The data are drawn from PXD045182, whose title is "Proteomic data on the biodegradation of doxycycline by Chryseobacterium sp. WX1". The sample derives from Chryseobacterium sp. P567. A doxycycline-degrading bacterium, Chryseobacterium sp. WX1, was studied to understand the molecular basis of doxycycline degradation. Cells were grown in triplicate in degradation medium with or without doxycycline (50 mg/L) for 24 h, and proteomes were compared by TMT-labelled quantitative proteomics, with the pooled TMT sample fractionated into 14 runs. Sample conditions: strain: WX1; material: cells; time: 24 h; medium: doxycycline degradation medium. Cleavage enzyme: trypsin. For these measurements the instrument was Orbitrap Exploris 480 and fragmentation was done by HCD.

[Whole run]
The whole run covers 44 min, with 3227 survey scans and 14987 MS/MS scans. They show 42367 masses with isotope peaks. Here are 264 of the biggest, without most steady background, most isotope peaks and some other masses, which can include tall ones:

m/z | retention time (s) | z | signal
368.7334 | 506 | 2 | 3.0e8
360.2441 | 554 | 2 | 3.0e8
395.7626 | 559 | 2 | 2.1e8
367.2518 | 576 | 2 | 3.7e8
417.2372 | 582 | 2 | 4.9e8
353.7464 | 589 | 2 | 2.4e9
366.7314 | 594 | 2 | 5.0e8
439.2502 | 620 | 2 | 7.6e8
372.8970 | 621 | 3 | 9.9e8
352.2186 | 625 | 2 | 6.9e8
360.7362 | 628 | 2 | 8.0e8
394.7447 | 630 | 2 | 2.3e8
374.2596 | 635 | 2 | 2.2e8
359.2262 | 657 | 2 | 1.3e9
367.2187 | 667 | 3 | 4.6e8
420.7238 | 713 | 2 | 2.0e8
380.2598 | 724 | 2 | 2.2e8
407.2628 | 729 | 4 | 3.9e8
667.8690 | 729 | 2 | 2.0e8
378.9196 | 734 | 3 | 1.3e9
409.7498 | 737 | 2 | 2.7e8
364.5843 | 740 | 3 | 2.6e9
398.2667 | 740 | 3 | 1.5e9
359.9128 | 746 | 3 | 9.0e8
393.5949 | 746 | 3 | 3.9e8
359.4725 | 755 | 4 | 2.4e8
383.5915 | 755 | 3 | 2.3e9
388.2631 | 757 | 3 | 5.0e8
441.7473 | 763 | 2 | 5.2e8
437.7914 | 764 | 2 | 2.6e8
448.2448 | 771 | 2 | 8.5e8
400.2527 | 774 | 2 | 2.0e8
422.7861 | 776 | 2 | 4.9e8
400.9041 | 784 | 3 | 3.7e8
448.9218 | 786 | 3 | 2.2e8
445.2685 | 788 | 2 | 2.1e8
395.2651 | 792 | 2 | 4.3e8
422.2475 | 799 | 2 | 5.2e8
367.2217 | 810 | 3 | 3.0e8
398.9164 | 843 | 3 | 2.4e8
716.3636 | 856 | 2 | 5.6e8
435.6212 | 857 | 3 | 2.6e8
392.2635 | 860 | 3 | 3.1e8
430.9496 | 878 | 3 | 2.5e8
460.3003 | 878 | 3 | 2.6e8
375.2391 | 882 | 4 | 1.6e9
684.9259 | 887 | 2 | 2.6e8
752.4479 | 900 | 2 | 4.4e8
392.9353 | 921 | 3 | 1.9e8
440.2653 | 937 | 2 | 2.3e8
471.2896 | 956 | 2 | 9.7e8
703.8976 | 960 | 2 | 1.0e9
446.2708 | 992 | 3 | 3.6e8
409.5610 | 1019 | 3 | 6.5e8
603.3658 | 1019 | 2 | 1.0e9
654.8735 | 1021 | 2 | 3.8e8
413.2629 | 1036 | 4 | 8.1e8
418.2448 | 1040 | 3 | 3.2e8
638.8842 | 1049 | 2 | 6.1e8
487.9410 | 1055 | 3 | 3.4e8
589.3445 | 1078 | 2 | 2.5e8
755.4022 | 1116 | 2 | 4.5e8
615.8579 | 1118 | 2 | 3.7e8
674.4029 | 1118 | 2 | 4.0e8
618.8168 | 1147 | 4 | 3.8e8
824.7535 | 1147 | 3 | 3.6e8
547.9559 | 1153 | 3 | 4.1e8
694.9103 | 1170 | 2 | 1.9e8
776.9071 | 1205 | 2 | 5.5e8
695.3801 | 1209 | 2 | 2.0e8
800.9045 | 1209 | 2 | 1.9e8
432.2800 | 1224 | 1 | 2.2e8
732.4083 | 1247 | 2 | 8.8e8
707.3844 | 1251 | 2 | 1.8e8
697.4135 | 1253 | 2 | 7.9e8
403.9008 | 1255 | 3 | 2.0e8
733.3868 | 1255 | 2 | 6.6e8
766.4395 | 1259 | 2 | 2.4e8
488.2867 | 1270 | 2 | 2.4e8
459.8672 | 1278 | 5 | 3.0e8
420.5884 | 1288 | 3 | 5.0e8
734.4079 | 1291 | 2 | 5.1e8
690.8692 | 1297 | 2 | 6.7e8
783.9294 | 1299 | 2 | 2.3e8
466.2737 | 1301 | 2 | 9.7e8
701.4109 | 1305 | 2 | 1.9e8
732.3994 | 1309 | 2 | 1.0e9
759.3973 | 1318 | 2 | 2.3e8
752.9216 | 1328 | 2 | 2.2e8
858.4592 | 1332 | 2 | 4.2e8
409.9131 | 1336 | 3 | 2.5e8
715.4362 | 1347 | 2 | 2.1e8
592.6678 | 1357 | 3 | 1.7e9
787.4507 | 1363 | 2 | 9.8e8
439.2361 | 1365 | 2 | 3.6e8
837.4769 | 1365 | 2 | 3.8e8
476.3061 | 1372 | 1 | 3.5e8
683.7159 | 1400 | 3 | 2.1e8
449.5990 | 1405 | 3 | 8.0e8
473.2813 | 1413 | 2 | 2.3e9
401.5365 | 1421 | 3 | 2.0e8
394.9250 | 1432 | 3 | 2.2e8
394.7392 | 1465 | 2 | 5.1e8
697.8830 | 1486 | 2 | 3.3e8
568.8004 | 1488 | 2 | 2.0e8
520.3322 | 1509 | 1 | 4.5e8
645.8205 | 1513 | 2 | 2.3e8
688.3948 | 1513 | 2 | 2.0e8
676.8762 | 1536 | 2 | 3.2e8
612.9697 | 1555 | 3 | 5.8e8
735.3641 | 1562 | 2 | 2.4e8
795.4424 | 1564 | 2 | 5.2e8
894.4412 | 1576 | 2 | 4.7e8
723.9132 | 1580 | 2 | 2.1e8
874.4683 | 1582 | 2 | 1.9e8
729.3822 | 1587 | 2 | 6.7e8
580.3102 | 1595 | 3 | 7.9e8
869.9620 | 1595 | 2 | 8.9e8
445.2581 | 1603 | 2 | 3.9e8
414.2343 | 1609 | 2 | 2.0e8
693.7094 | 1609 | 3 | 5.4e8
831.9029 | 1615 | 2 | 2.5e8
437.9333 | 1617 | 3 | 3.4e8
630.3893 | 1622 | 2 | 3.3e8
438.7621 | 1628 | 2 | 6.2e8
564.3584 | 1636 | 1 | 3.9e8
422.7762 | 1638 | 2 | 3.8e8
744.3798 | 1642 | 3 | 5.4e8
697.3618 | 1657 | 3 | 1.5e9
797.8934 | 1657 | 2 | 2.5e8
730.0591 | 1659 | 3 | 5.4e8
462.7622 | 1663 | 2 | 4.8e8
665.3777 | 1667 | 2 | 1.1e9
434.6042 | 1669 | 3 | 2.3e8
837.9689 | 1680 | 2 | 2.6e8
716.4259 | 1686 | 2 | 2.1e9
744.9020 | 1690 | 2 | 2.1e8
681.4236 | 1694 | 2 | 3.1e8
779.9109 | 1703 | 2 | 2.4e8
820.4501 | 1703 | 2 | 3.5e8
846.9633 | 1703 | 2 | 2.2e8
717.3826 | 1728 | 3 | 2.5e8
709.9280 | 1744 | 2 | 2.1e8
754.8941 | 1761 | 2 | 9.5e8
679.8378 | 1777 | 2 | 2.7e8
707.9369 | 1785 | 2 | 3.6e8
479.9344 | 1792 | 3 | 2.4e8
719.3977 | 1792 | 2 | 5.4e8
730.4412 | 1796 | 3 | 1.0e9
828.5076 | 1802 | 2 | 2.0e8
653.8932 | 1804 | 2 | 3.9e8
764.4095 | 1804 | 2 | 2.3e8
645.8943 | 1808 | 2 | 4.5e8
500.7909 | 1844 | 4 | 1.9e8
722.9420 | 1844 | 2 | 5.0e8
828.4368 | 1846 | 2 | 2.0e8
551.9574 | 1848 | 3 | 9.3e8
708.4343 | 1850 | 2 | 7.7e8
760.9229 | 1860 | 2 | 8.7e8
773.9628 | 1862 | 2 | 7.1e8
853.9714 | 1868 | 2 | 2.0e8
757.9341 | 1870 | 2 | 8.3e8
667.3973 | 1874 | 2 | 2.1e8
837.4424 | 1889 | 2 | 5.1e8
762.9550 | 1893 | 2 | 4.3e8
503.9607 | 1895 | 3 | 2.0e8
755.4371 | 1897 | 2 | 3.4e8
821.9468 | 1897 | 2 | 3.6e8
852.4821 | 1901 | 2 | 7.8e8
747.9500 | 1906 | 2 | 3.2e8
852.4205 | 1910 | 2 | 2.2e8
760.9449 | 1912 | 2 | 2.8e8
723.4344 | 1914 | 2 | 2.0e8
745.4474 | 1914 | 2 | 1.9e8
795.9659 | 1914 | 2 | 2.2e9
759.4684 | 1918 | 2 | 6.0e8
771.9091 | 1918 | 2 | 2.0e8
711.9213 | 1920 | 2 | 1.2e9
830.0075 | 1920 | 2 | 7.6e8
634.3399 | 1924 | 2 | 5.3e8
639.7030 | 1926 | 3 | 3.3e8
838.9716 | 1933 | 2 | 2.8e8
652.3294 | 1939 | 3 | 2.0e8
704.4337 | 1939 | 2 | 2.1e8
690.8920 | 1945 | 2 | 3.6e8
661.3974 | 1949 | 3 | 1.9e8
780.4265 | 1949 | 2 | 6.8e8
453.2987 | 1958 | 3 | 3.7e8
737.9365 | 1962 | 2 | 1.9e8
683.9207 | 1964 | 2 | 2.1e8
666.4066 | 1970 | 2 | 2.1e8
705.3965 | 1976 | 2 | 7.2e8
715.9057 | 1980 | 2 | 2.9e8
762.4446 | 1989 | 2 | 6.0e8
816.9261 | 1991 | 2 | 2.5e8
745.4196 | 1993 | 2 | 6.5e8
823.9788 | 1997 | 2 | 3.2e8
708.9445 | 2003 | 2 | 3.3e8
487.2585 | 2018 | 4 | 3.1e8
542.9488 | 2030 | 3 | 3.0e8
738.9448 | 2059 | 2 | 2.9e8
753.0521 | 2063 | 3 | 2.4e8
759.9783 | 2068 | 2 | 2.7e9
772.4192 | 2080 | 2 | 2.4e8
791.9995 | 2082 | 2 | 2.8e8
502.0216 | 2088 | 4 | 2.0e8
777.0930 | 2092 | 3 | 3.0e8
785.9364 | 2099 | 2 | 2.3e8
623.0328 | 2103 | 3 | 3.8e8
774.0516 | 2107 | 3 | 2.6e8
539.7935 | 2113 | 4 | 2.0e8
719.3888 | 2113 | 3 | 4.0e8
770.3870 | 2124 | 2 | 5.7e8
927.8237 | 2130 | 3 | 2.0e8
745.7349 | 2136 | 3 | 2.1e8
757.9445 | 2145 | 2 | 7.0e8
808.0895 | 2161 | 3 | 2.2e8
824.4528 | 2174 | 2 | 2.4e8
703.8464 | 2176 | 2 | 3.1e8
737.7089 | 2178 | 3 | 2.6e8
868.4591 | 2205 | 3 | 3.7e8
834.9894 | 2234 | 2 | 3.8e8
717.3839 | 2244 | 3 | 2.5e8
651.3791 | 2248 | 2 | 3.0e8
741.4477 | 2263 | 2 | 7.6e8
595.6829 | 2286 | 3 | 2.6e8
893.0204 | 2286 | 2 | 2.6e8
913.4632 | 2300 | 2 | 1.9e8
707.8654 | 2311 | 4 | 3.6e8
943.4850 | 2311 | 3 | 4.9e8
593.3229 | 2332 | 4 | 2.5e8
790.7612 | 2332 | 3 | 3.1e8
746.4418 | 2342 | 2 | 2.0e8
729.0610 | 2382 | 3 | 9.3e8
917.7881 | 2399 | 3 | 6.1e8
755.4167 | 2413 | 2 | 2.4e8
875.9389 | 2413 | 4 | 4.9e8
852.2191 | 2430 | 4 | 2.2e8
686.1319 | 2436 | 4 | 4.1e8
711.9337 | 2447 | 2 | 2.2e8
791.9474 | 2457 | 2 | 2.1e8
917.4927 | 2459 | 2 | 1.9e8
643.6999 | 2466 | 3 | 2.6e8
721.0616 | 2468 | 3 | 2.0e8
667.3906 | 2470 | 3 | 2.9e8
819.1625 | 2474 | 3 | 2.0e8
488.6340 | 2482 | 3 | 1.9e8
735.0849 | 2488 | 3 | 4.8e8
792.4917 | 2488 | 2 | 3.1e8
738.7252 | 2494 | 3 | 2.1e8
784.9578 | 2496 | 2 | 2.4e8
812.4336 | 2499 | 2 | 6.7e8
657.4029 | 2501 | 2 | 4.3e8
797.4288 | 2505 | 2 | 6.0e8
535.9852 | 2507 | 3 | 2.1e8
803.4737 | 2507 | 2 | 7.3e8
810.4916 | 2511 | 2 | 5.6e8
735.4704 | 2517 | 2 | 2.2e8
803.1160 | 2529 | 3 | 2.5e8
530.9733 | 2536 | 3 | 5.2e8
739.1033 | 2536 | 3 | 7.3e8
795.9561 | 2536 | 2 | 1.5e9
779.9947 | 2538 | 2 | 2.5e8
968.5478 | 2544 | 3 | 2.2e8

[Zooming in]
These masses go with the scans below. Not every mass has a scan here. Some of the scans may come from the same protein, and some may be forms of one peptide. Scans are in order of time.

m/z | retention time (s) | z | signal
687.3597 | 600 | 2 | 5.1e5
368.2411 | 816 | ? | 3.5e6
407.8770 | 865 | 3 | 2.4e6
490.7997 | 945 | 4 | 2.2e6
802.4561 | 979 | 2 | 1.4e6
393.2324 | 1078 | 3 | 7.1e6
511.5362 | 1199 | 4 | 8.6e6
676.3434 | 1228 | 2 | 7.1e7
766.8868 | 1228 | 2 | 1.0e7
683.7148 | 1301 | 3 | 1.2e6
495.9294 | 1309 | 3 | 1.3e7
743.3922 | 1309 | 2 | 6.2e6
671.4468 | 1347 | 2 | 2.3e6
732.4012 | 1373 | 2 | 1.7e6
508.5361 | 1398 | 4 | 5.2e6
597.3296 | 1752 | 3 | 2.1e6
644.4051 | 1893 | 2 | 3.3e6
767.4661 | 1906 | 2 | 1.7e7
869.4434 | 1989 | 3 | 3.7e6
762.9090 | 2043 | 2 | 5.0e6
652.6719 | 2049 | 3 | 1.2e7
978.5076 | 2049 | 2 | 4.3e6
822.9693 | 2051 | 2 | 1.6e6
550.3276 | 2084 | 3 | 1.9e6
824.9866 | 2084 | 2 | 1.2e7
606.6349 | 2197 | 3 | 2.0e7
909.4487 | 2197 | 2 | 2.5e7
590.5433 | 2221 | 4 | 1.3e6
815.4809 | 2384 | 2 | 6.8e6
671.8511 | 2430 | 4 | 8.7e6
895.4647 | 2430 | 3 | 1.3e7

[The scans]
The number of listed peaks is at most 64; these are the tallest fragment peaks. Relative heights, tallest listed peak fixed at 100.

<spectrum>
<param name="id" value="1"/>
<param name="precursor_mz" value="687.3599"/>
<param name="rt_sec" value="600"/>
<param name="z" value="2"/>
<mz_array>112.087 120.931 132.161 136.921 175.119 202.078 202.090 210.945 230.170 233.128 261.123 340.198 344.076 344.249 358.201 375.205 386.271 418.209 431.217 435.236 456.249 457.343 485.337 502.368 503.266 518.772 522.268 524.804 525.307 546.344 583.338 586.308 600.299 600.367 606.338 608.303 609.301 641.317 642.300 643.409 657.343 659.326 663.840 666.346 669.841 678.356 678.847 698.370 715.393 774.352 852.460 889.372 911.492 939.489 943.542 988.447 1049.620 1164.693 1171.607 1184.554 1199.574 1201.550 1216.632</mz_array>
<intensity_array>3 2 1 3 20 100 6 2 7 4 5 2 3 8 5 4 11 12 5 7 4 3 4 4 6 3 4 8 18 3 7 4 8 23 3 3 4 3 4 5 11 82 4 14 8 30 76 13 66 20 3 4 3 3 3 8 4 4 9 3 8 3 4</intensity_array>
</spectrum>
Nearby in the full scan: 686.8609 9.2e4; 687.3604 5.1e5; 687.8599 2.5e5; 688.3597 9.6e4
Identified fragments: y5 = 659.326 | parent-NH3 2+ = 678.847 | b4 = 715.393 | parent-H2O 2+ = 678.356 | b3 = 600.367 | y6 = 774.352 | y1 = 175.119 | b4-NH3 = 698.370 | y3-NH3 = 418.209 | b1 = 386.271 | y8 = 988.447 | b8 2+ = 600.299 | y3 = 435.236 | intact tag = 230.170 | b3-NH3 = 583.338 | b4 2+ = 358.201 | internal-PY = 261.123 | y5-NH3 = 642.300 | y4 = 522.268 | y7 = 889.372 | internal-PY-CO = 233.128 | b2 = 485.337 | a6 = 911.492 | y5-H2O = 641.317 | b6 = 939.489 | b5 = 852.460 | immonium R-NH3 = 112.087 | a2 = 457.343 | b7 2+ = 518.772
Matches: {"[TMT6plex]-RVDN[Deamidated]HSPYR": "near certain, 99%"}

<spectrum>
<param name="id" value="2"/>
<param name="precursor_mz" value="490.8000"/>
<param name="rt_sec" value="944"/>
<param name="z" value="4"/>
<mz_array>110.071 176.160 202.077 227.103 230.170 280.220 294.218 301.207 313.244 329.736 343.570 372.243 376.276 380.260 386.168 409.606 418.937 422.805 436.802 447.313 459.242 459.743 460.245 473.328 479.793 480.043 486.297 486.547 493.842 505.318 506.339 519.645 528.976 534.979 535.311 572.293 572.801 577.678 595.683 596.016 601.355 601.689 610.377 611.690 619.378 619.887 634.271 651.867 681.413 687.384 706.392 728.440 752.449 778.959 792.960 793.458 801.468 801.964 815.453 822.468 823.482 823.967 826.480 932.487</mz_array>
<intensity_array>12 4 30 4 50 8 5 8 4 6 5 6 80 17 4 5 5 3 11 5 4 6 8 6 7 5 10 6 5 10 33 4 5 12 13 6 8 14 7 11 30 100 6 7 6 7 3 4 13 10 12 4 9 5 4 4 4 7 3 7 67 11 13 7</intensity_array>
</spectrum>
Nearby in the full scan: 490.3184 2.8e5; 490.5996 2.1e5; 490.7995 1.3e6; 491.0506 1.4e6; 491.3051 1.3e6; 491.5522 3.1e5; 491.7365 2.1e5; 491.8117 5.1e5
Identified fragments: y1 = 376.276 | intact tag = 230.170 | b5-NH3 2+ = 506.339 | y3-H2O = 601.355 | b3 2+ = 380.260 | y4 = 706.392 | b4 2+ = 436.802 | y2 = 505.318 | y10 2+ = 687.384 | parent-H2O 4+ = 486.297 | y6 = 932.487 | parent-NH3 4+ = 486.547 | b2 2+ = 329.736 | b7 3+ = 418.937 | b1 2+ = 294.218 | b5 3+ = 343.570 | b10 3+ = 528.976 | b10 2+ 13C = 793.458 | b10 2+ = 792.960 | y9 2+ = 651.867 | b9 2+ = 728.440
Matches: {"[TMT6plex]-K[TMT6plex]ATIRPESNEK[TMT6plex]": "near certain, 99%"}

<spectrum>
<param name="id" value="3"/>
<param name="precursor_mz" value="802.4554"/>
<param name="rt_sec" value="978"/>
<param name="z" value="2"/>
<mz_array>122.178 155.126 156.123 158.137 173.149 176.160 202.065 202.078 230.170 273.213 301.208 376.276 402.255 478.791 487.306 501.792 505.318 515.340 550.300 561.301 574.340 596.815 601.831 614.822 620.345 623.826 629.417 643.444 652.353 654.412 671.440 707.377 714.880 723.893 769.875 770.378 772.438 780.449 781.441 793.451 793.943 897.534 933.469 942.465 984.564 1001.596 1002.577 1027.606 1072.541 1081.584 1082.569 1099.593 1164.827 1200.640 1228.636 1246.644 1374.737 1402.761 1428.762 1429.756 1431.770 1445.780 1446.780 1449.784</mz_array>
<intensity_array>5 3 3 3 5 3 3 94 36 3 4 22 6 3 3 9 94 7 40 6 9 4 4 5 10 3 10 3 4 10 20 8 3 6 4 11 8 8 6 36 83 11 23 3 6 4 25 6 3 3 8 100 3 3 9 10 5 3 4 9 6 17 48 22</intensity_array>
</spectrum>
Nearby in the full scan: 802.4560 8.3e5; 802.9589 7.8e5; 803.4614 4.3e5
Relative to scan 2, this peptide measures about 356.27 Da lighter. Shared peaks include that scan's y1 and y2. Moved by the same mass, divided by the ion's charge: scan 2's b9 2+ to 550.300 (b8 2+ here), b10 2+ to 614.822 (b9 2+ here).
Identified fragments: b8 = 1099.593 | y2 = 505.318 | parent-NH3 2+ = 793.943 | b8 2+ = 550.300 | parent-H2O 2+ = 793.451 | intact tag = 230.170 | y6 = 933.469 | y1 = 376.276 | b4 = 671.440 | b6 = 897.534 | y3 = 620.345 | b4-NH3 = 654.412 | b9 = 1228.636 | y4 = 707.377 | b8-NH3 = 1082.569 | b3 = 515.340 | b7 = 984.564 | b2 = 402.255 | b9 2+ = 614.822 | y9 2+ = 652.353 | y8 2+ = 601.831 | b1 = 301.208 | y7-NH3 = 1072.541 | a1 = 273.213 | y2-H2O = 487.306 | a9 = 1200.640 | a4 = 643.444 | b8-H2O = 1081.584
Matches: {"[TMT6plex]-ATIRPESN[Deamidated]EK[TMT6plex]": "near certain, 99%"}

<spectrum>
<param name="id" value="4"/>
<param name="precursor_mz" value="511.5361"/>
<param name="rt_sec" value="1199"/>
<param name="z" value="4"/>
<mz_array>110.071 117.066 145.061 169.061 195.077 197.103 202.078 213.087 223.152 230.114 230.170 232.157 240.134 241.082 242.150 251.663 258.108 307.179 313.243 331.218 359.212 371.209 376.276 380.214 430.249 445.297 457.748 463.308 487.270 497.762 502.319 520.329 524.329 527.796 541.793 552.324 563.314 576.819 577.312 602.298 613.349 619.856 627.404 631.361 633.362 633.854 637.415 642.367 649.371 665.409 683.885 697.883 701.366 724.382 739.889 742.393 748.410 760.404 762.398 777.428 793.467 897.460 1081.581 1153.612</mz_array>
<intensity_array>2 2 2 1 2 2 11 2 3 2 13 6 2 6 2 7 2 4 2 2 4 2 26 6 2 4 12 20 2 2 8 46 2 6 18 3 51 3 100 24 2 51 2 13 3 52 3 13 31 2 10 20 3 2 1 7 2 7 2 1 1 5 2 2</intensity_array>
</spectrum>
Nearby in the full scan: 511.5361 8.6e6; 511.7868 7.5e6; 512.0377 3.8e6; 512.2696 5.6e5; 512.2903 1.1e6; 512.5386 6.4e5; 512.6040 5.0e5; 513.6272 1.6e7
Identified fragments: b10 2+ = 577.312 | b11 2+ = 633.854 | y3 = 520.329 | y4 = 649.371 | y1 = 376.276 | b4 = 602.298 | b12 2+ = 697.883 | y2 = 463.308 | b9 2+ = 541.793 | intact tag = 230.170 | y4-H2O = 631.361 | b7 2+ = 457.748 | y3-H2O = 502.319 | y5-NH3 = 760.404 | y3-H2O 2+ = 251.663 | y5-H2O 2+ = 380.214 | y2 2+ = 232.157 | b7-NH3 = 897.460 | b1 = 359.212 | y2-H2O = 445.297 | y2-H2O 2+ = 223.152 | b5 = 701.366 | internal-GS = 145.061 | b3 = 487.270 | b2 = 430.249 | b13 2+ = 762.398 | internal-PAA = 240.134 | internal-QE = 258.108 | internal-GS-CO = 117.066 | b10 = 1153.612 | internal-LQ = 242.150 | a1 = 331.218 | b8-NH3 2+ = 497.762 | internal-QE-CO = 230.114 | y5 = 777.428
Matches: {"[TMT6plex]-EAGDVGRPAALQEGSK[TMT6plex]": "near certain, 99%"}

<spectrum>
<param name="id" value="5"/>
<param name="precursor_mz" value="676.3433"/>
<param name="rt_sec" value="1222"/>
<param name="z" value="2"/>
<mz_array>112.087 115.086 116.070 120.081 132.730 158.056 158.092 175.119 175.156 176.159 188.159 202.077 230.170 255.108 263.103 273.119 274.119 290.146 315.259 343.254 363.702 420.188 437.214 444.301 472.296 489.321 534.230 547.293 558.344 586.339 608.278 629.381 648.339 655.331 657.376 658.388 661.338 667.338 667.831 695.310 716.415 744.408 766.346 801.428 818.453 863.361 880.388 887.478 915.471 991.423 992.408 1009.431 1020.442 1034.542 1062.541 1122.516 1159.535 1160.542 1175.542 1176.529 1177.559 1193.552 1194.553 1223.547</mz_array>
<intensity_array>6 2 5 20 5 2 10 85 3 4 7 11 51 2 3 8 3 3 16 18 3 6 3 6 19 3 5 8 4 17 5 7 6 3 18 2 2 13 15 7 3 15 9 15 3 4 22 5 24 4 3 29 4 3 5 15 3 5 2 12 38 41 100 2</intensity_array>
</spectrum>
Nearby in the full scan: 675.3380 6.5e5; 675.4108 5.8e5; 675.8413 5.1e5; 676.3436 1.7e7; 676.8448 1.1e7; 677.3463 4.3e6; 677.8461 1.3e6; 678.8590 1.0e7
Identified fragments: y1 = 175.119 | intact tag = 230.170 | b9 = 1177.559 | y9 = 1009.431 | b7 = 915.471 | y8 = 880.388 | immonium F = 120.081 | b2 = 472.296 | b4 = 657.376 | b1 = 343.254 | b3 = 586.339 | a1 = 315.259 | b5 = 744.408 | parent-NH3 2+ = 667.831 | b6 = 801.428 | parent-H2O 2+ = 667.338 | y1-NH3 = 158.092 | y7 = 766.346 | y2-NH3 = 273.119 | y6 = 695.310 | a4 = 629.381 | immonium R-NH3 = 112.087 | a2 = 444.301 | y3-NH3 = 420.188 | b9-NH3 = 1160.542 | a7 = 887.478 | b8 = 1062.541 | y4-NH3 = 534.230 | y5 = 608.278 | y8-NH3 = 863.361 | y9-H2O = 991.423 | a3 = 558.344 | y2 = 290.146 | y3 = 437.214 | a5 = 716.415 | a8 = 1034.542 | y9-NH3 = 992.408 | internal-FD = 263.103
Matches: {"[TMT6plex]-LENASGNFDR": "near certain, 99%"}

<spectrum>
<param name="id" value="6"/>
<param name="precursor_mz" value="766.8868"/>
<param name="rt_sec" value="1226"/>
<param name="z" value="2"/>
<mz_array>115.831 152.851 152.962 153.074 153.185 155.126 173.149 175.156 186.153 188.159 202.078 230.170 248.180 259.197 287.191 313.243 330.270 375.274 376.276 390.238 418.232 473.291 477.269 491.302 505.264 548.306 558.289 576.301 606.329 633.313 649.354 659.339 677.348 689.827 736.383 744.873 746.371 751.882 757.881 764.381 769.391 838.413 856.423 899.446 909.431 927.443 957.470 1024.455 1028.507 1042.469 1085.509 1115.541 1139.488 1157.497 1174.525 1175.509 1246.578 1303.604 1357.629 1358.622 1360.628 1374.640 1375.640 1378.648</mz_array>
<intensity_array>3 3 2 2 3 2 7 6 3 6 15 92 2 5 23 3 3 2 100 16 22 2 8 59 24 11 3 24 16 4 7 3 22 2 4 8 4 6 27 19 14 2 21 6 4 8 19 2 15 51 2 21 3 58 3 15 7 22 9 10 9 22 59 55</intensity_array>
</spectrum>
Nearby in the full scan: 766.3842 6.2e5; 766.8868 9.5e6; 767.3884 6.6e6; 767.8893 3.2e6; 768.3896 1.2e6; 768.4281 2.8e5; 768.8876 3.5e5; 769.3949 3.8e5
Identified fragments: y1 = 376.276 | intact tag = 230.170 | y2 = 491.302 | b9 = 1157.497 | b8 = 1042.469 | parent-H2O 2+ = 757.881 | b4 = 576.301 | b3 = 505.264 | b1 = 287.191 | b5 = 677.348 | b2 = 418.232 | y5 = 856.423 | y8 = 1115.541 | y6 = 957.470 | b6 = 764.381 | a2 = 390.238 | y3 = 606.329 | y7 = 1028.507 | y4 = 769.391 | a4 = 548.306 | a3 = 477.269 | b7 = 927.443 | a5 = 649.354 | y9 = 1246.578 | a7 = 899.446 | a1 = 259.197 | b7-H2O = 909.431 | a6 = 736.383 | b6-H2O = 746.371 | b4-H2O = 558.289 | b5-H2O = 659.339 | b9-H2O = 1139.488 | b8-H2O = 1024.455 | y2-H2O = 473.291 | y5-H2O = 838.413
Matches: {"[TMT6plex]-GMSATSYDDK[TMT6plex]": "near certain, 99%"}

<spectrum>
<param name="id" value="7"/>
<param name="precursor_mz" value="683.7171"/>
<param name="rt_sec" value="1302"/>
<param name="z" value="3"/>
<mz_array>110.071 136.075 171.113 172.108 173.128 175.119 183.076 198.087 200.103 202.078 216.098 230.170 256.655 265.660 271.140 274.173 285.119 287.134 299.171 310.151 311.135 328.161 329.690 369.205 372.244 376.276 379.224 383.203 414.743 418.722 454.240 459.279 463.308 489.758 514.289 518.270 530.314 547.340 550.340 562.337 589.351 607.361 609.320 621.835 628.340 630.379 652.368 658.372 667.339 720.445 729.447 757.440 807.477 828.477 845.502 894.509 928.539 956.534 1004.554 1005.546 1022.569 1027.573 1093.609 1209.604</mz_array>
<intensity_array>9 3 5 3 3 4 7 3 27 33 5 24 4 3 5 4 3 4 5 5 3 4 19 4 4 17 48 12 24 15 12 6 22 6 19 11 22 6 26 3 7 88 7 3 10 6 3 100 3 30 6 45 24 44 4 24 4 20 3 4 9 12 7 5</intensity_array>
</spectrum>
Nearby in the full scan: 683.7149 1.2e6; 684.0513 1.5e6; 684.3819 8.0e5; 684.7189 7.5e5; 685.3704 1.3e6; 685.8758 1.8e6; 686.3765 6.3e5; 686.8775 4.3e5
Identified fragments: b5 = 658.372 | y4 = 607.361 | b6 = 757.440 | b7 = 828.477 | y5 = 720.445 | internal-AQ = 200.103 | y3 = 550.340 | y7 = 894.509 | intact tag = 230.170 | y6 = 807.477 | b4 = 530.314 | y2 = 463.308 | b8 = 956.534 | y1 = 376.276 | b9 = 1027.573 | y8 = 1022.569 | y9 = 1093.609 | y4-H2O = 589.351 | b3 = 459.279 | a5 = 630.379 | a6 = 729.447 | internal-AQA = 271.140 | internal-QS = 216.098 | internal-AQV = 299.171 | internal-VA = 171.113 | y8-NH3 = 1005.546 | internal-QAQ = 328.161 | b2 = 372.244 | internal-SAQ = 287.134 | a8 = 928.539 | internal-QS-H2O = 198.087 | y8-H2O = 1004.554 | internal-AQ-CO = 172.108
Matches: {"[TMT6plex]-AASAQVAQAQSSLGSSK[TMT6plex]": "near certain, 99%"}

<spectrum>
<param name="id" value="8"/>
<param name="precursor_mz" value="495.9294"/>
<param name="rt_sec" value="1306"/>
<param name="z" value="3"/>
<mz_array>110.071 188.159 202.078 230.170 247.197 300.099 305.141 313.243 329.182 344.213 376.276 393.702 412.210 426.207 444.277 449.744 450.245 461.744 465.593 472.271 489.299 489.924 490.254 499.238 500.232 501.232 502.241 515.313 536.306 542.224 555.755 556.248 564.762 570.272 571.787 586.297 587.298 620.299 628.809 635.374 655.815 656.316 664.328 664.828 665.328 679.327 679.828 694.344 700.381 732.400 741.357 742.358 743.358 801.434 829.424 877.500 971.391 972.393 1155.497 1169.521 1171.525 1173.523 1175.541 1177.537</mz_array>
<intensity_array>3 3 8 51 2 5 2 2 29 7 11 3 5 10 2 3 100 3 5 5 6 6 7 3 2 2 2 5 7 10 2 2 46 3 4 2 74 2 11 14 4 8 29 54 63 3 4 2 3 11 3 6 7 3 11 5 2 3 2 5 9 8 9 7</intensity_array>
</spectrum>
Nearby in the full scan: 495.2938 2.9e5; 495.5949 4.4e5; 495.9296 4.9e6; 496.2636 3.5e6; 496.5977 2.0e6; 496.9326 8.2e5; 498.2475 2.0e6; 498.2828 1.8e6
Identified fragments: y5 2+ = 450.245 | b3 = 587.298 | intact tag = 230.170 | y3 = 635.374 | y1 = 376.276 | parent-NH3 3+ = 490.254 | y2 = 536.306 | b1 = 344.213 | parent-H2O 3+ = 489.924 | b2 = 472.271 | y7 2+ = 571.787 | b3-NH3 = 570.272 | b4 = 700.381 | y4 2+ = 393.702 | a2 = 444.277
Matches: {"[TMT6plex]-NQDIEVC[Carbamidomethyl]K[TMT6plex], carrying a sodium ion in place of a proton (+21.982 Da) at an undetermined site": "very likely, 90%"}

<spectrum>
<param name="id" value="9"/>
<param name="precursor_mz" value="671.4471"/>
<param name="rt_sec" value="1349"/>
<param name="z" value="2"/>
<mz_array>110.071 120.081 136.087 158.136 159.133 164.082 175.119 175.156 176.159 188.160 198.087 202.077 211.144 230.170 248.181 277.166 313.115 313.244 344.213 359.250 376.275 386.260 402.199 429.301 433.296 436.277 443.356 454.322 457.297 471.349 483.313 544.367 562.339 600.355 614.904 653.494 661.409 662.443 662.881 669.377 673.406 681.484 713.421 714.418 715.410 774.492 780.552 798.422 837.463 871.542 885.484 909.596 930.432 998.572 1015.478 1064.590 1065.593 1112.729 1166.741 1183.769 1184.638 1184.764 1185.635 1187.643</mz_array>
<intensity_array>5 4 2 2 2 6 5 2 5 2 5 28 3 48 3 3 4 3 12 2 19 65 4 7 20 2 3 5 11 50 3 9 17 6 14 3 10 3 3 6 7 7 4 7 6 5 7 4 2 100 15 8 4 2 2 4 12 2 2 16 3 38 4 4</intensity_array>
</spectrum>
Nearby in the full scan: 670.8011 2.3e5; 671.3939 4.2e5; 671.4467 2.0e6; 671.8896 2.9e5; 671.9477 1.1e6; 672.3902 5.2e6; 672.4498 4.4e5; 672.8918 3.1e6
Identified fragments: y6 = 871.542 | b2 = 471.349 | intact tag = 230.170 | y2 = 433.296 | y1 = 376.275 | y3 = 562.339 | y7 2+ = 614.904 | y4 = 661.409 | b6 = 909.596 | b5 = 780.552 | b4 = 681.484 | y5 = 774.492 | b2-NH3 = 454.322 | parent-H2O 2+ = 662.443 | a4 = 653.494 | a2 = 443.356 | internal-PL = 211.144 | y1-NH3 = 359.250 | y6 2+ = 436.277
Matches: {"LK[TMT6plex]PLVEGK[TMT6plex]": "near certain, 99%"}

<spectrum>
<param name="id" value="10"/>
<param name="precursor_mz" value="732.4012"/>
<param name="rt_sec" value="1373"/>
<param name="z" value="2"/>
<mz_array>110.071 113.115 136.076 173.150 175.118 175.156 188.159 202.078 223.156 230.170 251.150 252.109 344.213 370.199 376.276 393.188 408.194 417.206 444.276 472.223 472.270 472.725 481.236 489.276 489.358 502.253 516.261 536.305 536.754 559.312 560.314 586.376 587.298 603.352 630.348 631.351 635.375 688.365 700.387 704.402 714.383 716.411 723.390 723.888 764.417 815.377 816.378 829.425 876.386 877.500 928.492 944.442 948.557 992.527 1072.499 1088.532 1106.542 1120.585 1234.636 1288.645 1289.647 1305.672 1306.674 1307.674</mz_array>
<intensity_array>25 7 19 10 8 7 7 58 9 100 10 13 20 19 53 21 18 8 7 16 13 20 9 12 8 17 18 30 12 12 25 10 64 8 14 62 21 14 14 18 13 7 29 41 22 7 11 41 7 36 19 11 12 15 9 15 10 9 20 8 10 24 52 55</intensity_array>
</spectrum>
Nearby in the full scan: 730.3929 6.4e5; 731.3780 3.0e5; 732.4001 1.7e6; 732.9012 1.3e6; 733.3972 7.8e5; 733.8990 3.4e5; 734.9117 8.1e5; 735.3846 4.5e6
Relative to scan 8, this peptide measures about 21.98 Da lighter. Shared peaks include that scan's b1, b2, b3, b4, y1, y2 and y3.
Identified fragments: intact tag = 230.170 | b3 = 587.298 | y1 = 376.276 | b5 = 829.425 | parent-NH3 2+ = 723.888 | y5 = 877.500 | y2 = 536.305 | parent-H2O 2+ = 723.390 | y4 = 764.417 | y3 = 635.375 | b1 = 344.213 | b6 = 928.492 | b7 = 1088.532 | y6 = 992.527 | b4 = 700.387 | b2 = 472.270 | y7 = 1120.585 | a2 = 444.276
Matches: {"[TMT6plex]-NQDIEVC[Carbamidomethyl]K[TMT6plex]": "near certain, 99%"}

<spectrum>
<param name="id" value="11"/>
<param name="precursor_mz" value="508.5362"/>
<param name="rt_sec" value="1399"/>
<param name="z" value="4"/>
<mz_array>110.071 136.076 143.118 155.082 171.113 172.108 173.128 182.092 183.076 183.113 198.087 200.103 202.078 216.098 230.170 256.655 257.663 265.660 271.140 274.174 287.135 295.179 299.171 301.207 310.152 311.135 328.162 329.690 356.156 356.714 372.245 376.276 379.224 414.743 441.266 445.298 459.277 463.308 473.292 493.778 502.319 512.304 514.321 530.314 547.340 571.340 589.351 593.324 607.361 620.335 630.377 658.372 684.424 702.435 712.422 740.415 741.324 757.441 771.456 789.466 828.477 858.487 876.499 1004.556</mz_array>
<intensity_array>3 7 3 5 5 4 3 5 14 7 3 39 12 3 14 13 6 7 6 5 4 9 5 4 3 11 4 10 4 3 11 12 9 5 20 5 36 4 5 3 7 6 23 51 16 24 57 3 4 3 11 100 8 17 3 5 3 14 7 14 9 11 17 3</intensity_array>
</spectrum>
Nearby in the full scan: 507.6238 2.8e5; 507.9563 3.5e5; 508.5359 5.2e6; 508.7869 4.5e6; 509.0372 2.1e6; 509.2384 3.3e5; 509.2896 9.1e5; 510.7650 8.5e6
Identified fragments: -
Matches: no peptide assigned

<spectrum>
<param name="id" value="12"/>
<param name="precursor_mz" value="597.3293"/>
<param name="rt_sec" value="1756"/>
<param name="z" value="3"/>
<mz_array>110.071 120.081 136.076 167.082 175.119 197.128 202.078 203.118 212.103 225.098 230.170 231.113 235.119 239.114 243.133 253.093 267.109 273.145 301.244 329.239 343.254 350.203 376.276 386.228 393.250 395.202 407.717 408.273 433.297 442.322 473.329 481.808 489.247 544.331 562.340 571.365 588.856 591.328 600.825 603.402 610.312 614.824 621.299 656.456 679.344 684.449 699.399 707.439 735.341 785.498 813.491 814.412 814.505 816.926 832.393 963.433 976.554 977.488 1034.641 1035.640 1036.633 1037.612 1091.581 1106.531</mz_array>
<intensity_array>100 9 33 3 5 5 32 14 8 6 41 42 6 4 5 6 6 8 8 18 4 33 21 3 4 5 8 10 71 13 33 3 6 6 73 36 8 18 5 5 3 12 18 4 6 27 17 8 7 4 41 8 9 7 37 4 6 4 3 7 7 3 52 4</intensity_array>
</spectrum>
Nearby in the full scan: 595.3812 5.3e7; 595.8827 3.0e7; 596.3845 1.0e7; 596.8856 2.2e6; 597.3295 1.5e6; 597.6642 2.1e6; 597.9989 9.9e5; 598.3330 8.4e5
Identified fragments: immonium H = 110.071 | y3 = 562.340 | y2 = 433.297 | b7 = 1091.581 | b5 = 813.491 | intact tag = 230.170 | b3 = 571.365 | y4 2+ = 350.203 | immonium Y = 136.076 | b4 = 684.449 | y1 = 376.276 | b1 = 329.239 | parent-H2O 3+ = 591.328 | y4 = 699.399 | b2 = 442.322 | b8 2+ = 614.824 | y5 2+ = 407.717 | a1 = 301.244 | y6 2+ = 489.247 | b9 2+ = 679.344 | internal-DH = 253.093 | y3-H2O = 544.331 | b6 = 976.554 | internal-DH-CO = 225.098 | internal-HE = 267.109 | internal-IE = 243.133 | internal-HE-CO = 239.114 | a5 = 785.498 | y6 = 977.488 | y7 = 1106.531 | a4 = 656.456 | y8 2+ = 610.312
Matches: {"[TMT6plex]-VIELEYDHEGK[TMT6plex]": "near certain, 99%"}

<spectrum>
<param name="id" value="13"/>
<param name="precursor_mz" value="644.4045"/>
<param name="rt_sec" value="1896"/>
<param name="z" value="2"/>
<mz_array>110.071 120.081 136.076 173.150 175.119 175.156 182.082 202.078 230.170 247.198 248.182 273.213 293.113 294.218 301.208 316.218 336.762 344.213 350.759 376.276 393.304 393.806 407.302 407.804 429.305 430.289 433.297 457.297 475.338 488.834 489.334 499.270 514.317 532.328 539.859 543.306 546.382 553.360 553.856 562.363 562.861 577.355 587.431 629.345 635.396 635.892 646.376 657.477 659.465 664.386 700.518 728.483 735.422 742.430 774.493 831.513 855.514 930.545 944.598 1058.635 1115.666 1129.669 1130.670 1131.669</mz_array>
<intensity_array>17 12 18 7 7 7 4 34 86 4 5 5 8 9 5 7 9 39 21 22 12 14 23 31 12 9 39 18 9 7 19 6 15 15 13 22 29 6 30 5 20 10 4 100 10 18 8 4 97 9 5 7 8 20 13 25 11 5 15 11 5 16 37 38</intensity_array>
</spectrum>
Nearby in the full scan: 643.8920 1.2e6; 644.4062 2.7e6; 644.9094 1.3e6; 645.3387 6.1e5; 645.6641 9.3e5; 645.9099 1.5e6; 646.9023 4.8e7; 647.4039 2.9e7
Identified fragments: b4 = 629.345 | y4 = 659.465 | intact tag = 230.170 | y2 = 433.297 | b1 = 344.213 | y3 = 546.382 | y6 = 831.513 | y1 = 376.276 | b5 = 742.430 | parent-NH3 2+ = 635.892 | b2 = 457.297 | b3 = 514.317 | y7 = 944.598 | y5 = 774.493 | a2 = 429.305 | b6 = 855.514 | parent-H2O 2+ = 635.396 | a1 = 316.218
Matches: {"[TMT6plex]-NLGN[Deamidated]LIGK[TMT6plex]": "near certain, 99%"}

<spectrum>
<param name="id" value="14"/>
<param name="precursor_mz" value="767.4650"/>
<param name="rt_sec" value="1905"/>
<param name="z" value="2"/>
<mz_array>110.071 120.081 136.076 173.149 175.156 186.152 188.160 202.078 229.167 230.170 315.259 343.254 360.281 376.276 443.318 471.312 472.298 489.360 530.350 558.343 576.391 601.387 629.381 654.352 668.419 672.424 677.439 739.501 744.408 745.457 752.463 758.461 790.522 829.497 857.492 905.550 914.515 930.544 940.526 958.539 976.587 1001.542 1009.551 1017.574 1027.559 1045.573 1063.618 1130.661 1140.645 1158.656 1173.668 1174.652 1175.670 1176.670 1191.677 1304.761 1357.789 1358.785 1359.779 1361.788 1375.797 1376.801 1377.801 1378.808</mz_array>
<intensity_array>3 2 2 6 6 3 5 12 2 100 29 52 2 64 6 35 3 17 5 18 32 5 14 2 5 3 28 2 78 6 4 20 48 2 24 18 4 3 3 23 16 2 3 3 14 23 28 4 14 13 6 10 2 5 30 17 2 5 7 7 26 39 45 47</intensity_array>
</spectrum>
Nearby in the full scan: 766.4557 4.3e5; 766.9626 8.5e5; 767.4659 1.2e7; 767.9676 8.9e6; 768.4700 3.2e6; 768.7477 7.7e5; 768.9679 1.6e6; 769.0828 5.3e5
Identified fragments: intact tag = 230.170 | b5 = 744.408 | y1 = 376.276 | b1 = 343.254 | y5 = 790.522 | b2 = 471.312 | y3 = 576.391 | y9 = 1191.677 | a1 = 315.259 | y8 = 1063.618 | y4 = 677.439 | b6 = 857.492 | b8 = 1045.573 | b7 = 958.539 | parent-H2O 2+ = 758.461 | y6 = 905.550 | b3 = 558.343 | y2 = 489.360 | y7 = 976.587 | b4 = 629.381 | b9-H2O = 1140.645 | b8-H2O = 1027.559 | b9 = 1158.656 | y9-NH3 = 1174.652 | y9-H2O = 1173.668 | a2 = 443.318 | a4 = 601.387 | a3 = 530.350 | a9 = 1130.661 | b7-H2O = 940.526 | a8 = 1017.574 | a7 = 930.544 | a6 = 829.497
Matches: {"[TMT6plex]-LQSADLTSIK[TMT6plex]": "likely, 70%", "[TMT6plex]-IQSADLTSIK[TMT6plex]": "long shot, 30%"}
Mass alone cannot separate the I and L versions.

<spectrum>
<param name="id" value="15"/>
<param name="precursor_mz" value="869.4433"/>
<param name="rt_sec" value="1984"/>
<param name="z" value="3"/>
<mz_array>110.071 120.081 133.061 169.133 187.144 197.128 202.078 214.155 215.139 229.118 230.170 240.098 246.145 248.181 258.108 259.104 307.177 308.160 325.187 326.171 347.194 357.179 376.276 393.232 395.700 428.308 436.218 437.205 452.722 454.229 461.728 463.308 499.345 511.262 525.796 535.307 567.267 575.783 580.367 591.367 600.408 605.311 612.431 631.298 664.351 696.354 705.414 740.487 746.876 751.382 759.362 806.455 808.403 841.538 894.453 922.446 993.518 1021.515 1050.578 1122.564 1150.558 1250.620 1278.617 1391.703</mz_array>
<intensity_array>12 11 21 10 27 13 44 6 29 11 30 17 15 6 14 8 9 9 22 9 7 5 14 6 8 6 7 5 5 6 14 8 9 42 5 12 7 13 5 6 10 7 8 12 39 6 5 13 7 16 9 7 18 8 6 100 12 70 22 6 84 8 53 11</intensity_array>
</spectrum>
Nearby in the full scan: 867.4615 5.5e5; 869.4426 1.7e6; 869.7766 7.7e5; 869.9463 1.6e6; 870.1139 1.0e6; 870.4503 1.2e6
Identified fragments: b6-H2O = 922.446 | intact tag = 230.170 | y7 = 1050.578 | y1 = 376.276 | immonium F = 120.081 | y2 = 463.308 | b3 = 605.311 | y5 = 806.455 | b1 = 393.232 | y3 = 591.367 | y4 = 705.414 | y7 2+ = 525.796
Matches: {"[TMT6plex]-YPN[Deamidated]TFSSGSANVTPFTNQSK[TMT6plex]": "very likely, 85%", "anything else": "long shot, 15%"}

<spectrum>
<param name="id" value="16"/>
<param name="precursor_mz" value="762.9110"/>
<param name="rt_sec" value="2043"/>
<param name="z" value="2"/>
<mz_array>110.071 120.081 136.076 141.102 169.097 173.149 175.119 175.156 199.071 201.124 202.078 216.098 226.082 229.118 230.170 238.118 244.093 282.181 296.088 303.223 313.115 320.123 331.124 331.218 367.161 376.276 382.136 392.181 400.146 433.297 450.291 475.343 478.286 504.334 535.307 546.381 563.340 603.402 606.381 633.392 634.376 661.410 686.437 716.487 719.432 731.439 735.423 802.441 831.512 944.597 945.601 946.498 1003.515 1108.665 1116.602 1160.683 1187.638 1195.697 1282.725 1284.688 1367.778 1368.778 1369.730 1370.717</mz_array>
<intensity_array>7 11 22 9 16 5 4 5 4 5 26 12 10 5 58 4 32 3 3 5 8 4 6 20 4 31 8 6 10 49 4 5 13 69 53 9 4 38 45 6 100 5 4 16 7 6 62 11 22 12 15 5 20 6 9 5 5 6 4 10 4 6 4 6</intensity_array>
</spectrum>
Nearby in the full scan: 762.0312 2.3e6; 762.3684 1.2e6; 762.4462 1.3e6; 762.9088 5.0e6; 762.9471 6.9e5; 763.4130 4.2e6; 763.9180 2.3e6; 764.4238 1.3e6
Identified fragments: y3 = 504.334 | intact tag = 230.170 | y2 = 433.297 | y4 = 603.402 | b2 = 244.093 | y1 = 376.276 | immonium Y = 136.076 | y6 = 831.512 | y5 = 716.487 | y7 = 944.597 | a2 = 216.098 | b2-H2O = 226.082 | b4-H2O = 400.146 | b3-H2O = 313.115 | internal-YLD = 392.181 | b3 = 331.124
Matches: {"NESSYLDLVAGK[TMT6plex]": "near certain, 99%"}

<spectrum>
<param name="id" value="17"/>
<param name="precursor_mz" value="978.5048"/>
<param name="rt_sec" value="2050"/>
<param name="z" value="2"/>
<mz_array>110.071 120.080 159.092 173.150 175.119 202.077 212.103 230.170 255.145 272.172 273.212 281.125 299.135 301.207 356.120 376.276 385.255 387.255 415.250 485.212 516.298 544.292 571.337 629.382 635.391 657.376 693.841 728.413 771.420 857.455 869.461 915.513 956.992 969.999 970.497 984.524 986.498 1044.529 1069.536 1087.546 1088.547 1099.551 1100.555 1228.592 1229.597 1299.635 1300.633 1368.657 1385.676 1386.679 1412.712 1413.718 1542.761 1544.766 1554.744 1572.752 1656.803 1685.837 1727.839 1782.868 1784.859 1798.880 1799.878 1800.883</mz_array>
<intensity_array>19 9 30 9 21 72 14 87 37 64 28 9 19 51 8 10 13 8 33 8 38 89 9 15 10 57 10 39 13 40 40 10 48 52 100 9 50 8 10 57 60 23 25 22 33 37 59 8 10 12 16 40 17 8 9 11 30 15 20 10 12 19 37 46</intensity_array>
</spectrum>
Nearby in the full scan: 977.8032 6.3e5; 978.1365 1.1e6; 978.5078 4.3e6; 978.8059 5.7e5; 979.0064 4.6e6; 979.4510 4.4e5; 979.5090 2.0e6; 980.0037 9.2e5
Identified fragments: parent-NH3 2+ 13C = 970.497 | b3 = 544.292 | intact tag = 230.170 | y2 = 272.172 | b8 13C = 1088.547 | b4 = 657.376 | b8 = 1087.546 | parent-NH3 2+ = 969.999 | b1 = 301.207 | b7 = 986.498 | b6 = 857.455 | y7 = 869.461 | b5 = 728.413 | a3 = 516.298 | y2-NH3 = 255.145 | y11 = 1299.635 | b2 = 415.250 | y10 13C = 1229.597 | immonium W = 159.092 | a1 = 273.212 | y9 13C = 1100.555 | y9 = 1099.551 | y10 = 1228.592 | y1 = 175.119 | internal-PNS = 299.135 | y12 = 1412.712 | a4 = 629.382 | internal-PN = 212.103 | y3 = 385.255 | b11 13C = 1386.679 | b8-H2O = 1069.536 | b11 = 1385.676 | internal-PNS-H2O = 281.125 | y4 = 571.337 | internal-PNSW = 485.212 | b11-NH3 = 1368.657 | a2 = 387.255
Matches: {"[TMT6plex]-ANELAEETPNSWIPR": "near certain, 99%"}

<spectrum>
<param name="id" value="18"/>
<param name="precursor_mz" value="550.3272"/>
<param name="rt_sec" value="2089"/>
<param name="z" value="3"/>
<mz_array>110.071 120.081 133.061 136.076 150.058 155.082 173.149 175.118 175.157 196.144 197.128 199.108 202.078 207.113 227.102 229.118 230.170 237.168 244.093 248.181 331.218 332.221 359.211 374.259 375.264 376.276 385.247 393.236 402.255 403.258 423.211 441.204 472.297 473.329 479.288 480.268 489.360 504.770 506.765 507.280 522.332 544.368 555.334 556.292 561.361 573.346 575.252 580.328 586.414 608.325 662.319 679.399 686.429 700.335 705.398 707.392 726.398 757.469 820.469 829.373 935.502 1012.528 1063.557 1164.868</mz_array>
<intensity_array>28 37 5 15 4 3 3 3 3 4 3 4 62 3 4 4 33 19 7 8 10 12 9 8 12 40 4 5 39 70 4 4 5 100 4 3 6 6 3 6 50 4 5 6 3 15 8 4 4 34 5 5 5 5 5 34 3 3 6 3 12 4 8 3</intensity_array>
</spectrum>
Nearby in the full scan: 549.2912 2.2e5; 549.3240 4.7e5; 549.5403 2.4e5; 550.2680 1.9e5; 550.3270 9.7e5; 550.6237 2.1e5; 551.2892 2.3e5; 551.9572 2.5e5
Identified fragments: y2 = 473.329 | y1 = 376.276 | b4 = 707.392 | b3 = 608.325 | intact tag = 230.170 | y2 2+ = 237.168 | immonium Y = 136.076 | b6 = 935.502 | b7 = 1063.557 | b5 = 820.469 | b1 = 393.236 | a4 = 679.399 | y3 = 586.414 | a3 = 580.328 | b2 = 480.268
Matches: {"[TMT6plex]-YSQVLDQLPK[TMT6plex]": "near certain, 99%"}

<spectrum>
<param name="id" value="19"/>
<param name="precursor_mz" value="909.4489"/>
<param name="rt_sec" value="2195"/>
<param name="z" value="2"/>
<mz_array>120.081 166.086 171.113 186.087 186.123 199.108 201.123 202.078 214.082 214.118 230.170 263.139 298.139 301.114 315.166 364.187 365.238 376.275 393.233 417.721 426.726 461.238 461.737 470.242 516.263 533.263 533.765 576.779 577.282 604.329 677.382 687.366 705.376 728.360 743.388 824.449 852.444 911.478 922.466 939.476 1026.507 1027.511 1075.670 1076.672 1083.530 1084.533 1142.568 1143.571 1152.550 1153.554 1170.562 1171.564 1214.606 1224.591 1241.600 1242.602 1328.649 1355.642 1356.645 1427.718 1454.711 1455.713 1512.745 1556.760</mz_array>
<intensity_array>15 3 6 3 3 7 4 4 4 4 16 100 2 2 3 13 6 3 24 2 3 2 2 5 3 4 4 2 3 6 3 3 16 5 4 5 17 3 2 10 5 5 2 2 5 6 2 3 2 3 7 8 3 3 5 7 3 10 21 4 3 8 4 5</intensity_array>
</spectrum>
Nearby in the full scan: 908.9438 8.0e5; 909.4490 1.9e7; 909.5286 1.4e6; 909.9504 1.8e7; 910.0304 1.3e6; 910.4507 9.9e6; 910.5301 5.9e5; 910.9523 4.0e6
Identified fragments: y2 = 263.139 | b1 = 393.233 | b5 = 852.444 | intact tag = 230.170 | b4 = 705.376 | immonium F = 120.081 | y3 = 364.187 | b6 = 939.476 | b11 = 1355.642 | b9 13C = 1171.564 | b10 13C = 1242.602 | b9 = 1170.562 | internal-TP = 199.108 | a1 = 365.238 | b3 = 604.329 | internal-TP-CO = 171.113 | b8 13C = 1084.533 | b7 13C = 1027.511 | b10 = 1241.600 | b7 = 1026.507 | a5 = 824.449 | b8 = 1083.530 | internal-VT = 201.123 | internal-NV = 214.118 | y1 = 166.086 | internal-AN = 186.087 | a6 = 911.478 | b12 = 1454.711 | a9 13C = 1143.571 | internal-NVT = 315.166 | internal-NV-CO = 186.123 | b4-H2O = 687.366 | a4 = 677.382 | b9-H2O = 1152.550 | a9 = 1142.568
Matches: {"[TMT6plex]-YPNTFSSGSANVTPF": "near certain, 99%"}

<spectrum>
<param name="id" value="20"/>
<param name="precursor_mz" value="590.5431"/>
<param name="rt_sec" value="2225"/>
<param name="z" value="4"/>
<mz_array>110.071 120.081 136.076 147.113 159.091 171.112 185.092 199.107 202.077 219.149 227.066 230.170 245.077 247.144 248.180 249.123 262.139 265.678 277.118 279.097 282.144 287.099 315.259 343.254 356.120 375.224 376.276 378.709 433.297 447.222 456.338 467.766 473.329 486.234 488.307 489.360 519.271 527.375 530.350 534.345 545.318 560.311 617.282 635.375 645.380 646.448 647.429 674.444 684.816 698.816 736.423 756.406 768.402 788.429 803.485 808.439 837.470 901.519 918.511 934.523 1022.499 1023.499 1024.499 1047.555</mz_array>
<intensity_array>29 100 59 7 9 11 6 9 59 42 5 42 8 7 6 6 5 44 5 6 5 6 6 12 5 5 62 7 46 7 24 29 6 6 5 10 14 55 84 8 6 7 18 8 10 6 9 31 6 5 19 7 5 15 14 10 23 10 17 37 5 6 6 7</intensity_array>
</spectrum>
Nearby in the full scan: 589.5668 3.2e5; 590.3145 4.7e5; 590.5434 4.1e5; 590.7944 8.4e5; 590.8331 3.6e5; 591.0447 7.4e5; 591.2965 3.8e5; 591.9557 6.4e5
Identified fragments: immonium F = 120.081 | y3 = 530.350 | y1 = 376.276 | immonium Y = 136.076 | b3 = 527.375 | y2 = 433.297 | y3 2+ = 265.678 | intact tag = 230.170 | b4 = 674.444 | b2 = 456.338 | b6 = 918.511 | b5 = 803.485 | b1 = 343.254 | y4 = 645.380 | y5 = 808.439 | internal-ED = 245.077 | b7 = 1047.555 | a1 = 315.259 | internal-FE-CO = 249.123 | internal-YD = 279.097 | a4 = 646.448 | internal-N[Deamidated]GN = 287.099 | internal-FE = 277.118 | internal-ED-H2O = 227.066
Matches: {"[TMT6plex]-IIAFEDEN[Deamidated]GNSMYDPGK[TMT6plex]": "likely, 75%", "[TMT6plex]-IIAFEDENGN[Deamidated]SMYDPGK[TMT6plex]": "long shot, 15%"}

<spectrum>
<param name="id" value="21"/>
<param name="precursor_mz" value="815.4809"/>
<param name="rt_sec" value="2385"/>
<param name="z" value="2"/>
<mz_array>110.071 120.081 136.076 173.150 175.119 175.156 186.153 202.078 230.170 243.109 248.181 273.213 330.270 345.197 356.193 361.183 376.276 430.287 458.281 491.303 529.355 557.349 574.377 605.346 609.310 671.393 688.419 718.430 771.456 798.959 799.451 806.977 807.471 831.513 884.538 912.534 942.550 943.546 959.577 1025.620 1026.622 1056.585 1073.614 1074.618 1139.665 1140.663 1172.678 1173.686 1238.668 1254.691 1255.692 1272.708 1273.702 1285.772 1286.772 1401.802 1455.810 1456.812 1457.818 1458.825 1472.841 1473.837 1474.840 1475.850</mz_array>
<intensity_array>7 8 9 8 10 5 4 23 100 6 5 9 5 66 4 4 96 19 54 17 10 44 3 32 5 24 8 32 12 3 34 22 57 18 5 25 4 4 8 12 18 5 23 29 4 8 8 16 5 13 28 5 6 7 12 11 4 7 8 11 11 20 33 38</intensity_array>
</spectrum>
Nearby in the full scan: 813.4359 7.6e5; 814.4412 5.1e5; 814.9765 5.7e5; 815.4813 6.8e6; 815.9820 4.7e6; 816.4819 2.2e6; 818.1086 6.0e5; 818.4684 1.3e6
Identified fragments: intact tag = 230.170 | y1 = 376.276 | b1 = 345.197 | b2 = 458.281 | b3 = 557.349 | b5 = 799.451 | y4 = 718.430 | y3 = 605.346 | y7 13C = 1074.618 | b6 = 912.534 | b4 = 671.393 | y7 = 1073.614 | parent-NH3 2+ = 806.977 | a2 = 430.287 | y5 = 831.513 | y2 = 491.303 | b9 = 1254.691 | a5 = 771.456 | b7 = 1025.620 | a3 = 529.355 | y6 = 959.577 | y8 = 1172.678 | y9 = 1285.772 | internal-NQ = 243.109 | a6 = 884.538 | y7-NH3 = 1056.585 | y6-NH3 13C = 943.546 | b8 = 1139.665 | y6-NH3 = 942.550 | internal-NQL = 356.193
Matches: {"[TMT6plex]-DLVNQLLNDK[TMT6plex]": "near certain, 99%"}

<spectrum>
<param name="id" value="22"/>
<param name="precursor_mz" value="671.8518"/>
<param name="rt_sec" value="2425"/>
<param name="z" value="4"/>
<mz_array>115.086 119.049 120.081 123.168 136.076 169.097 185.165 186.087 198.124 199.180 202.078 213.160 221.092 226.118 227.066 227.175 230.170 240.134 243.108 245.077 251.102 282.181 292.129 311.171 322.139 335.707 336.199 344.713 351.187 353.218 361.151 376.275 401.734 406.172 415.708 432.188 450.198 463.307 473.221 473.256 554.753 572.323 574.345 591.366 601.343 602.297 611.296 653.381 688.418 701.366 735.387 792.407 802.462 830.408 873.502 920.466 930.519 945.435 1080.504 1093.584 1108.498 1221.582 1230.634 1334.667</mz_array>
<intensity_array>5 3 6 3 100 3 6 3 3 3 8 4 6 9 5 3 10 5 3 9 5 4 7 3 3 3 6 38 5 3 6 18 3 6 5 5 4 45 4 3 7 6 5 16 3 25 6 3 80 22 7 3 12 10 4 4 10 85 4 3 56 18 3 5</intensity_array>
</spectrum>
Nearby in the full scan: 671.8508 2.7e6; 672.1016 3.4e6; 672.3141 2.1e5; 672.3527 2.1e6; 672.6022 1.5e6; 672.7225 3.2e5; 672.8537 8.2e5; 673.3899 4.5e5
Identified fragments: immonium Y = 136.076 | b6 = 945.435 | y4 = 688.418 | b7 = 1108.498 | y2 = 463.307 | y4 2+ = 344.713 | b3 = 602.297 | b4 = 701.366 | b8 = 1221.582 | y1 = 376.275 | y3 = 591.366 | y5 = 802.462 | y7 = 930.519 | intact tag = 230.170 | b5 = 830.408 | internal-PQ = 226.118 | internal-ED = 245.077 | internal-AYG = 292.129 | internal-YGAN = 406.172 | internal-YG = 221.092 | y4-NH3 2+ = 336.199 | internal-LV-CO = 185.165 | y3-NH3 = 574.345 | b9 = 1334.667 | internal-ED-H2O = 227.066 | internal-LV = 213.160 | a7 = 1080.504 | y6 = 873.502 | y8 = 1093.584 | internal-GAN = 243.108 | y5 2+ = 401.734 | y4-H2O 2+ = 335.707 | internal-IL-CO = 199.180 | internal-PQ-CO = 198.124 | internal-AN = 186.087 | b2 = 473.256 | internal-IL = 227.175 | internal-SAY = 322.139
Matches: {"[TMT6plex]-ENEVEDYILVSAYGANPQSK[TMT6plex]": "near certain, 99%"}

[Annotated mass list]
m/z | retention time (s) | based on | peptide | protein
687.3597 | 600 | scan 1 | [TMT6plex]-RVDN[Deamidated]HSPYR | OmpA family protein (A0A411DK54)
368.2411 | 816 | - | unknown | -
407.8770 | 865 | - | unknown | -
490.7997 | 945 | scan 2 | [TMT6plex]-K[TMT6plex]ATIRPESNEK[TMT6plex] | OmpA family protein (A0A411DK54)
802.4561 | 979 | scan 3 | [TMT6plex]-ATIRPESN[Deamidated]EK[TMT6plex] | OmpA family protein (A0A411DK54)
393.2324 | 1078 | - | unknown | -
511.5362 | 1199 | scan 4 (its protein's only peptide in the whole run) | [TMT6plex]-EAGDVGRPAALQEGSK[TMT6plex] | Iron-sulfur cluster carrier protein (A0A411DJG5) (rests on one peptide)
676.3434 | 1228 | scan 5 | [TMT6plex]-LENASGNFDR | Efflux RND transporter periplasmic adaptor subunit (A0A411DRV0)
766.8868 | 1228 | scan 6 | [TMT6plex]-GMSATSYDDK[TMT6plex] | Patatin (A0A411DS57)
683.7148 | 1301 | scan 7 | [TMT6plex]-AASAQVAQAQSSLGSSK[TMT6plex] | Efflux RND transporter periplasmic adaptor subunit (A0A411DRV0)
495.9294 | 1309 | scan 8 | [TMT6plex]-NQDIEVC[Carbamidomethyl]K[TMT6plex] and a sodium ion in place of a proton (+21.982 Da), position not fixed by the fragments | OmpA family protein (A0A411DK54)
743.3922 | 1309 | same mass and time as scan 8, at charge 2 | [TMT6plex]-NQDIEVC[Carbamidomethyl]K[TMT6plex] + a sodium ion in place of a proton (+21.982 Da) (site open) | OmpA family protein (A0A411DK54)
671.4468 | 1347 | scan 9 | LK[TMT6plex]PLVEGK[TMT6plex] | Efflux RND transporter periplasmic adaptor subunit (A0A411DRV0)
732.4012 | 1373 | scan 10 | [TMT6plex]-NQDIEVC[Carbamidomethyl]K[TMT6plex] | OmpA family protein (A0A411DK54)
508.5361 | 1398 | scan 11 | unknown | -
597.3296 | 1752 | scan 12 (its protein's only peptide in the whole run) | [TMT6plex]-VIELEYDHEGK[TMT6plex] | Alpha-N-arabinofuranosidase (A0A411DT00) (rests on one peptide)
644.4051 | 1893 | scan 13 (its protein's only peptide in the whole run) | [TMT6plex]-NLGN[Deamidated]LIGK[TMT6plex] | Glycerol-3-phosphate dehydrogenase (A0A411DU34) (rests on one peptide)
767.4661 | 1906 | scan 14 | [TMT6plex]-LQSADLTSIK[TMT6plex] (I or L uncertain) | OmpA family protein (A0A411DK54)
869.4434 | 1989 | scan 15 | [TMT6plex]-YPN[Deamidated]TFSSGSANVTPFTNQSK[TMT6plex] | OmpA family protein (A0A411DK54)
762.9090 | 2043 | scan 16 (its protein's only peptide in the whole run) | NESSYLDLVAGK[TMT6plex] | TatD family deoxyribonuclease (A0A411DQW3) (rests on one peptide)
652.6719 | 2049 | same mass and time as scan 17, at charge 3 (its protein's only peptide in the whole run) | [TMT6plex]-ANELAEETPNSWIPR | a variant or close relative of cysK (rests on one peptide)
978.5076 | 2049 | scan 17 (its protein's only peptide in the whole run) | [TMT6plex]-ANELAEETPNSWIPR | a variant or close relative of cysK (rests on one peptide)
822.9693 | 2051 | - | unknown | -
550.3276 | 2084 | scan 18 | [TMT6plex]-YSQVLDQLPK[TMT6plex] | Patatin (A0A411DS57)
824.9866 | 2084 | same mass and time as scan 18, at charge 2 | [TMT6plex]-YSQVLDQLPK[TMT6plex] | Patatin (A0A411DS57)
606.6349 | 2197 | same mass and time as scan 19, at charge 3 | [TMT6plex]-YPNTFSSGSANVTPF | OmpA family protein (A0A411DK54)
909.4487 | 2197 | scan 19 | [TMT6plex]-YPNTFSSGSANVTPF | OmpA family protein (A0A411DK54)
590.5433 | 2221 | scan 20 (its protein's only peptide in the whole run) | [TMT6plex]-IIAFEDEN[Deamidated]GNSMYDPGK[TMT6plex] (uncertain) | SbsA Ig-like domain-containing protein (A0A411DNW9) (rests on one peptide)
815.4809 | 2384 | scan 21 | [TMT6plex]-DLVNQLLNDK[TMT6plex] | Semialdehyde dehydrogenase (A0A411DMZ3)
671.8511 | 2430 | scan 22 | [TMT6plex]-ENEVEDYILVSAYGANPQSK[TMT6plex] | Semialdehyde dehydrogenase (A0A411DMZ3)
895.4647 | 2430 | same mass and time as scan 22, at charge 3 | [TMT6plex]-ENEVEDYILVSAYGANPQSK[TMT6plex] | Semialdehyde dehydrogenase (A0A411DMZ3)

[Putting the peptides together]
- Scans 1, 2, 3, 8, 10, 14, 15 and 19: 7 peptides of OmpA family protein (EU348_05920, A0A411DK54, Chryseobacterium indologenes). These scans cover residues 31-50, 66-75, 150-158, 288-295 and 379-389 of its 508 residues.
- Scans 5, 7 and 9: 3 peptides of Efflux RND transporter periplasmic adaptor subunit (EU348_18565, A0A411DRV0, Chryseobacterium indologenes). These scans cover residues 128-135, 151-167 and 254-263 of its 373 residues.
- Scans 6 and 18: 2 peptides of Patatin (EU348_19140, A0A411DS57, Chryseobacterium indologenes). These scans cover residues 281-290 and 304-313 of its 719 residues.
- Scans 21 and 22: 2 peptides of Semialdehyde dehydrogenase (EU348_11340, A0A411DMZ3, Chryseobacterium indologenes). These scans cover residues 15-24 and 100-119 of its 218 residues.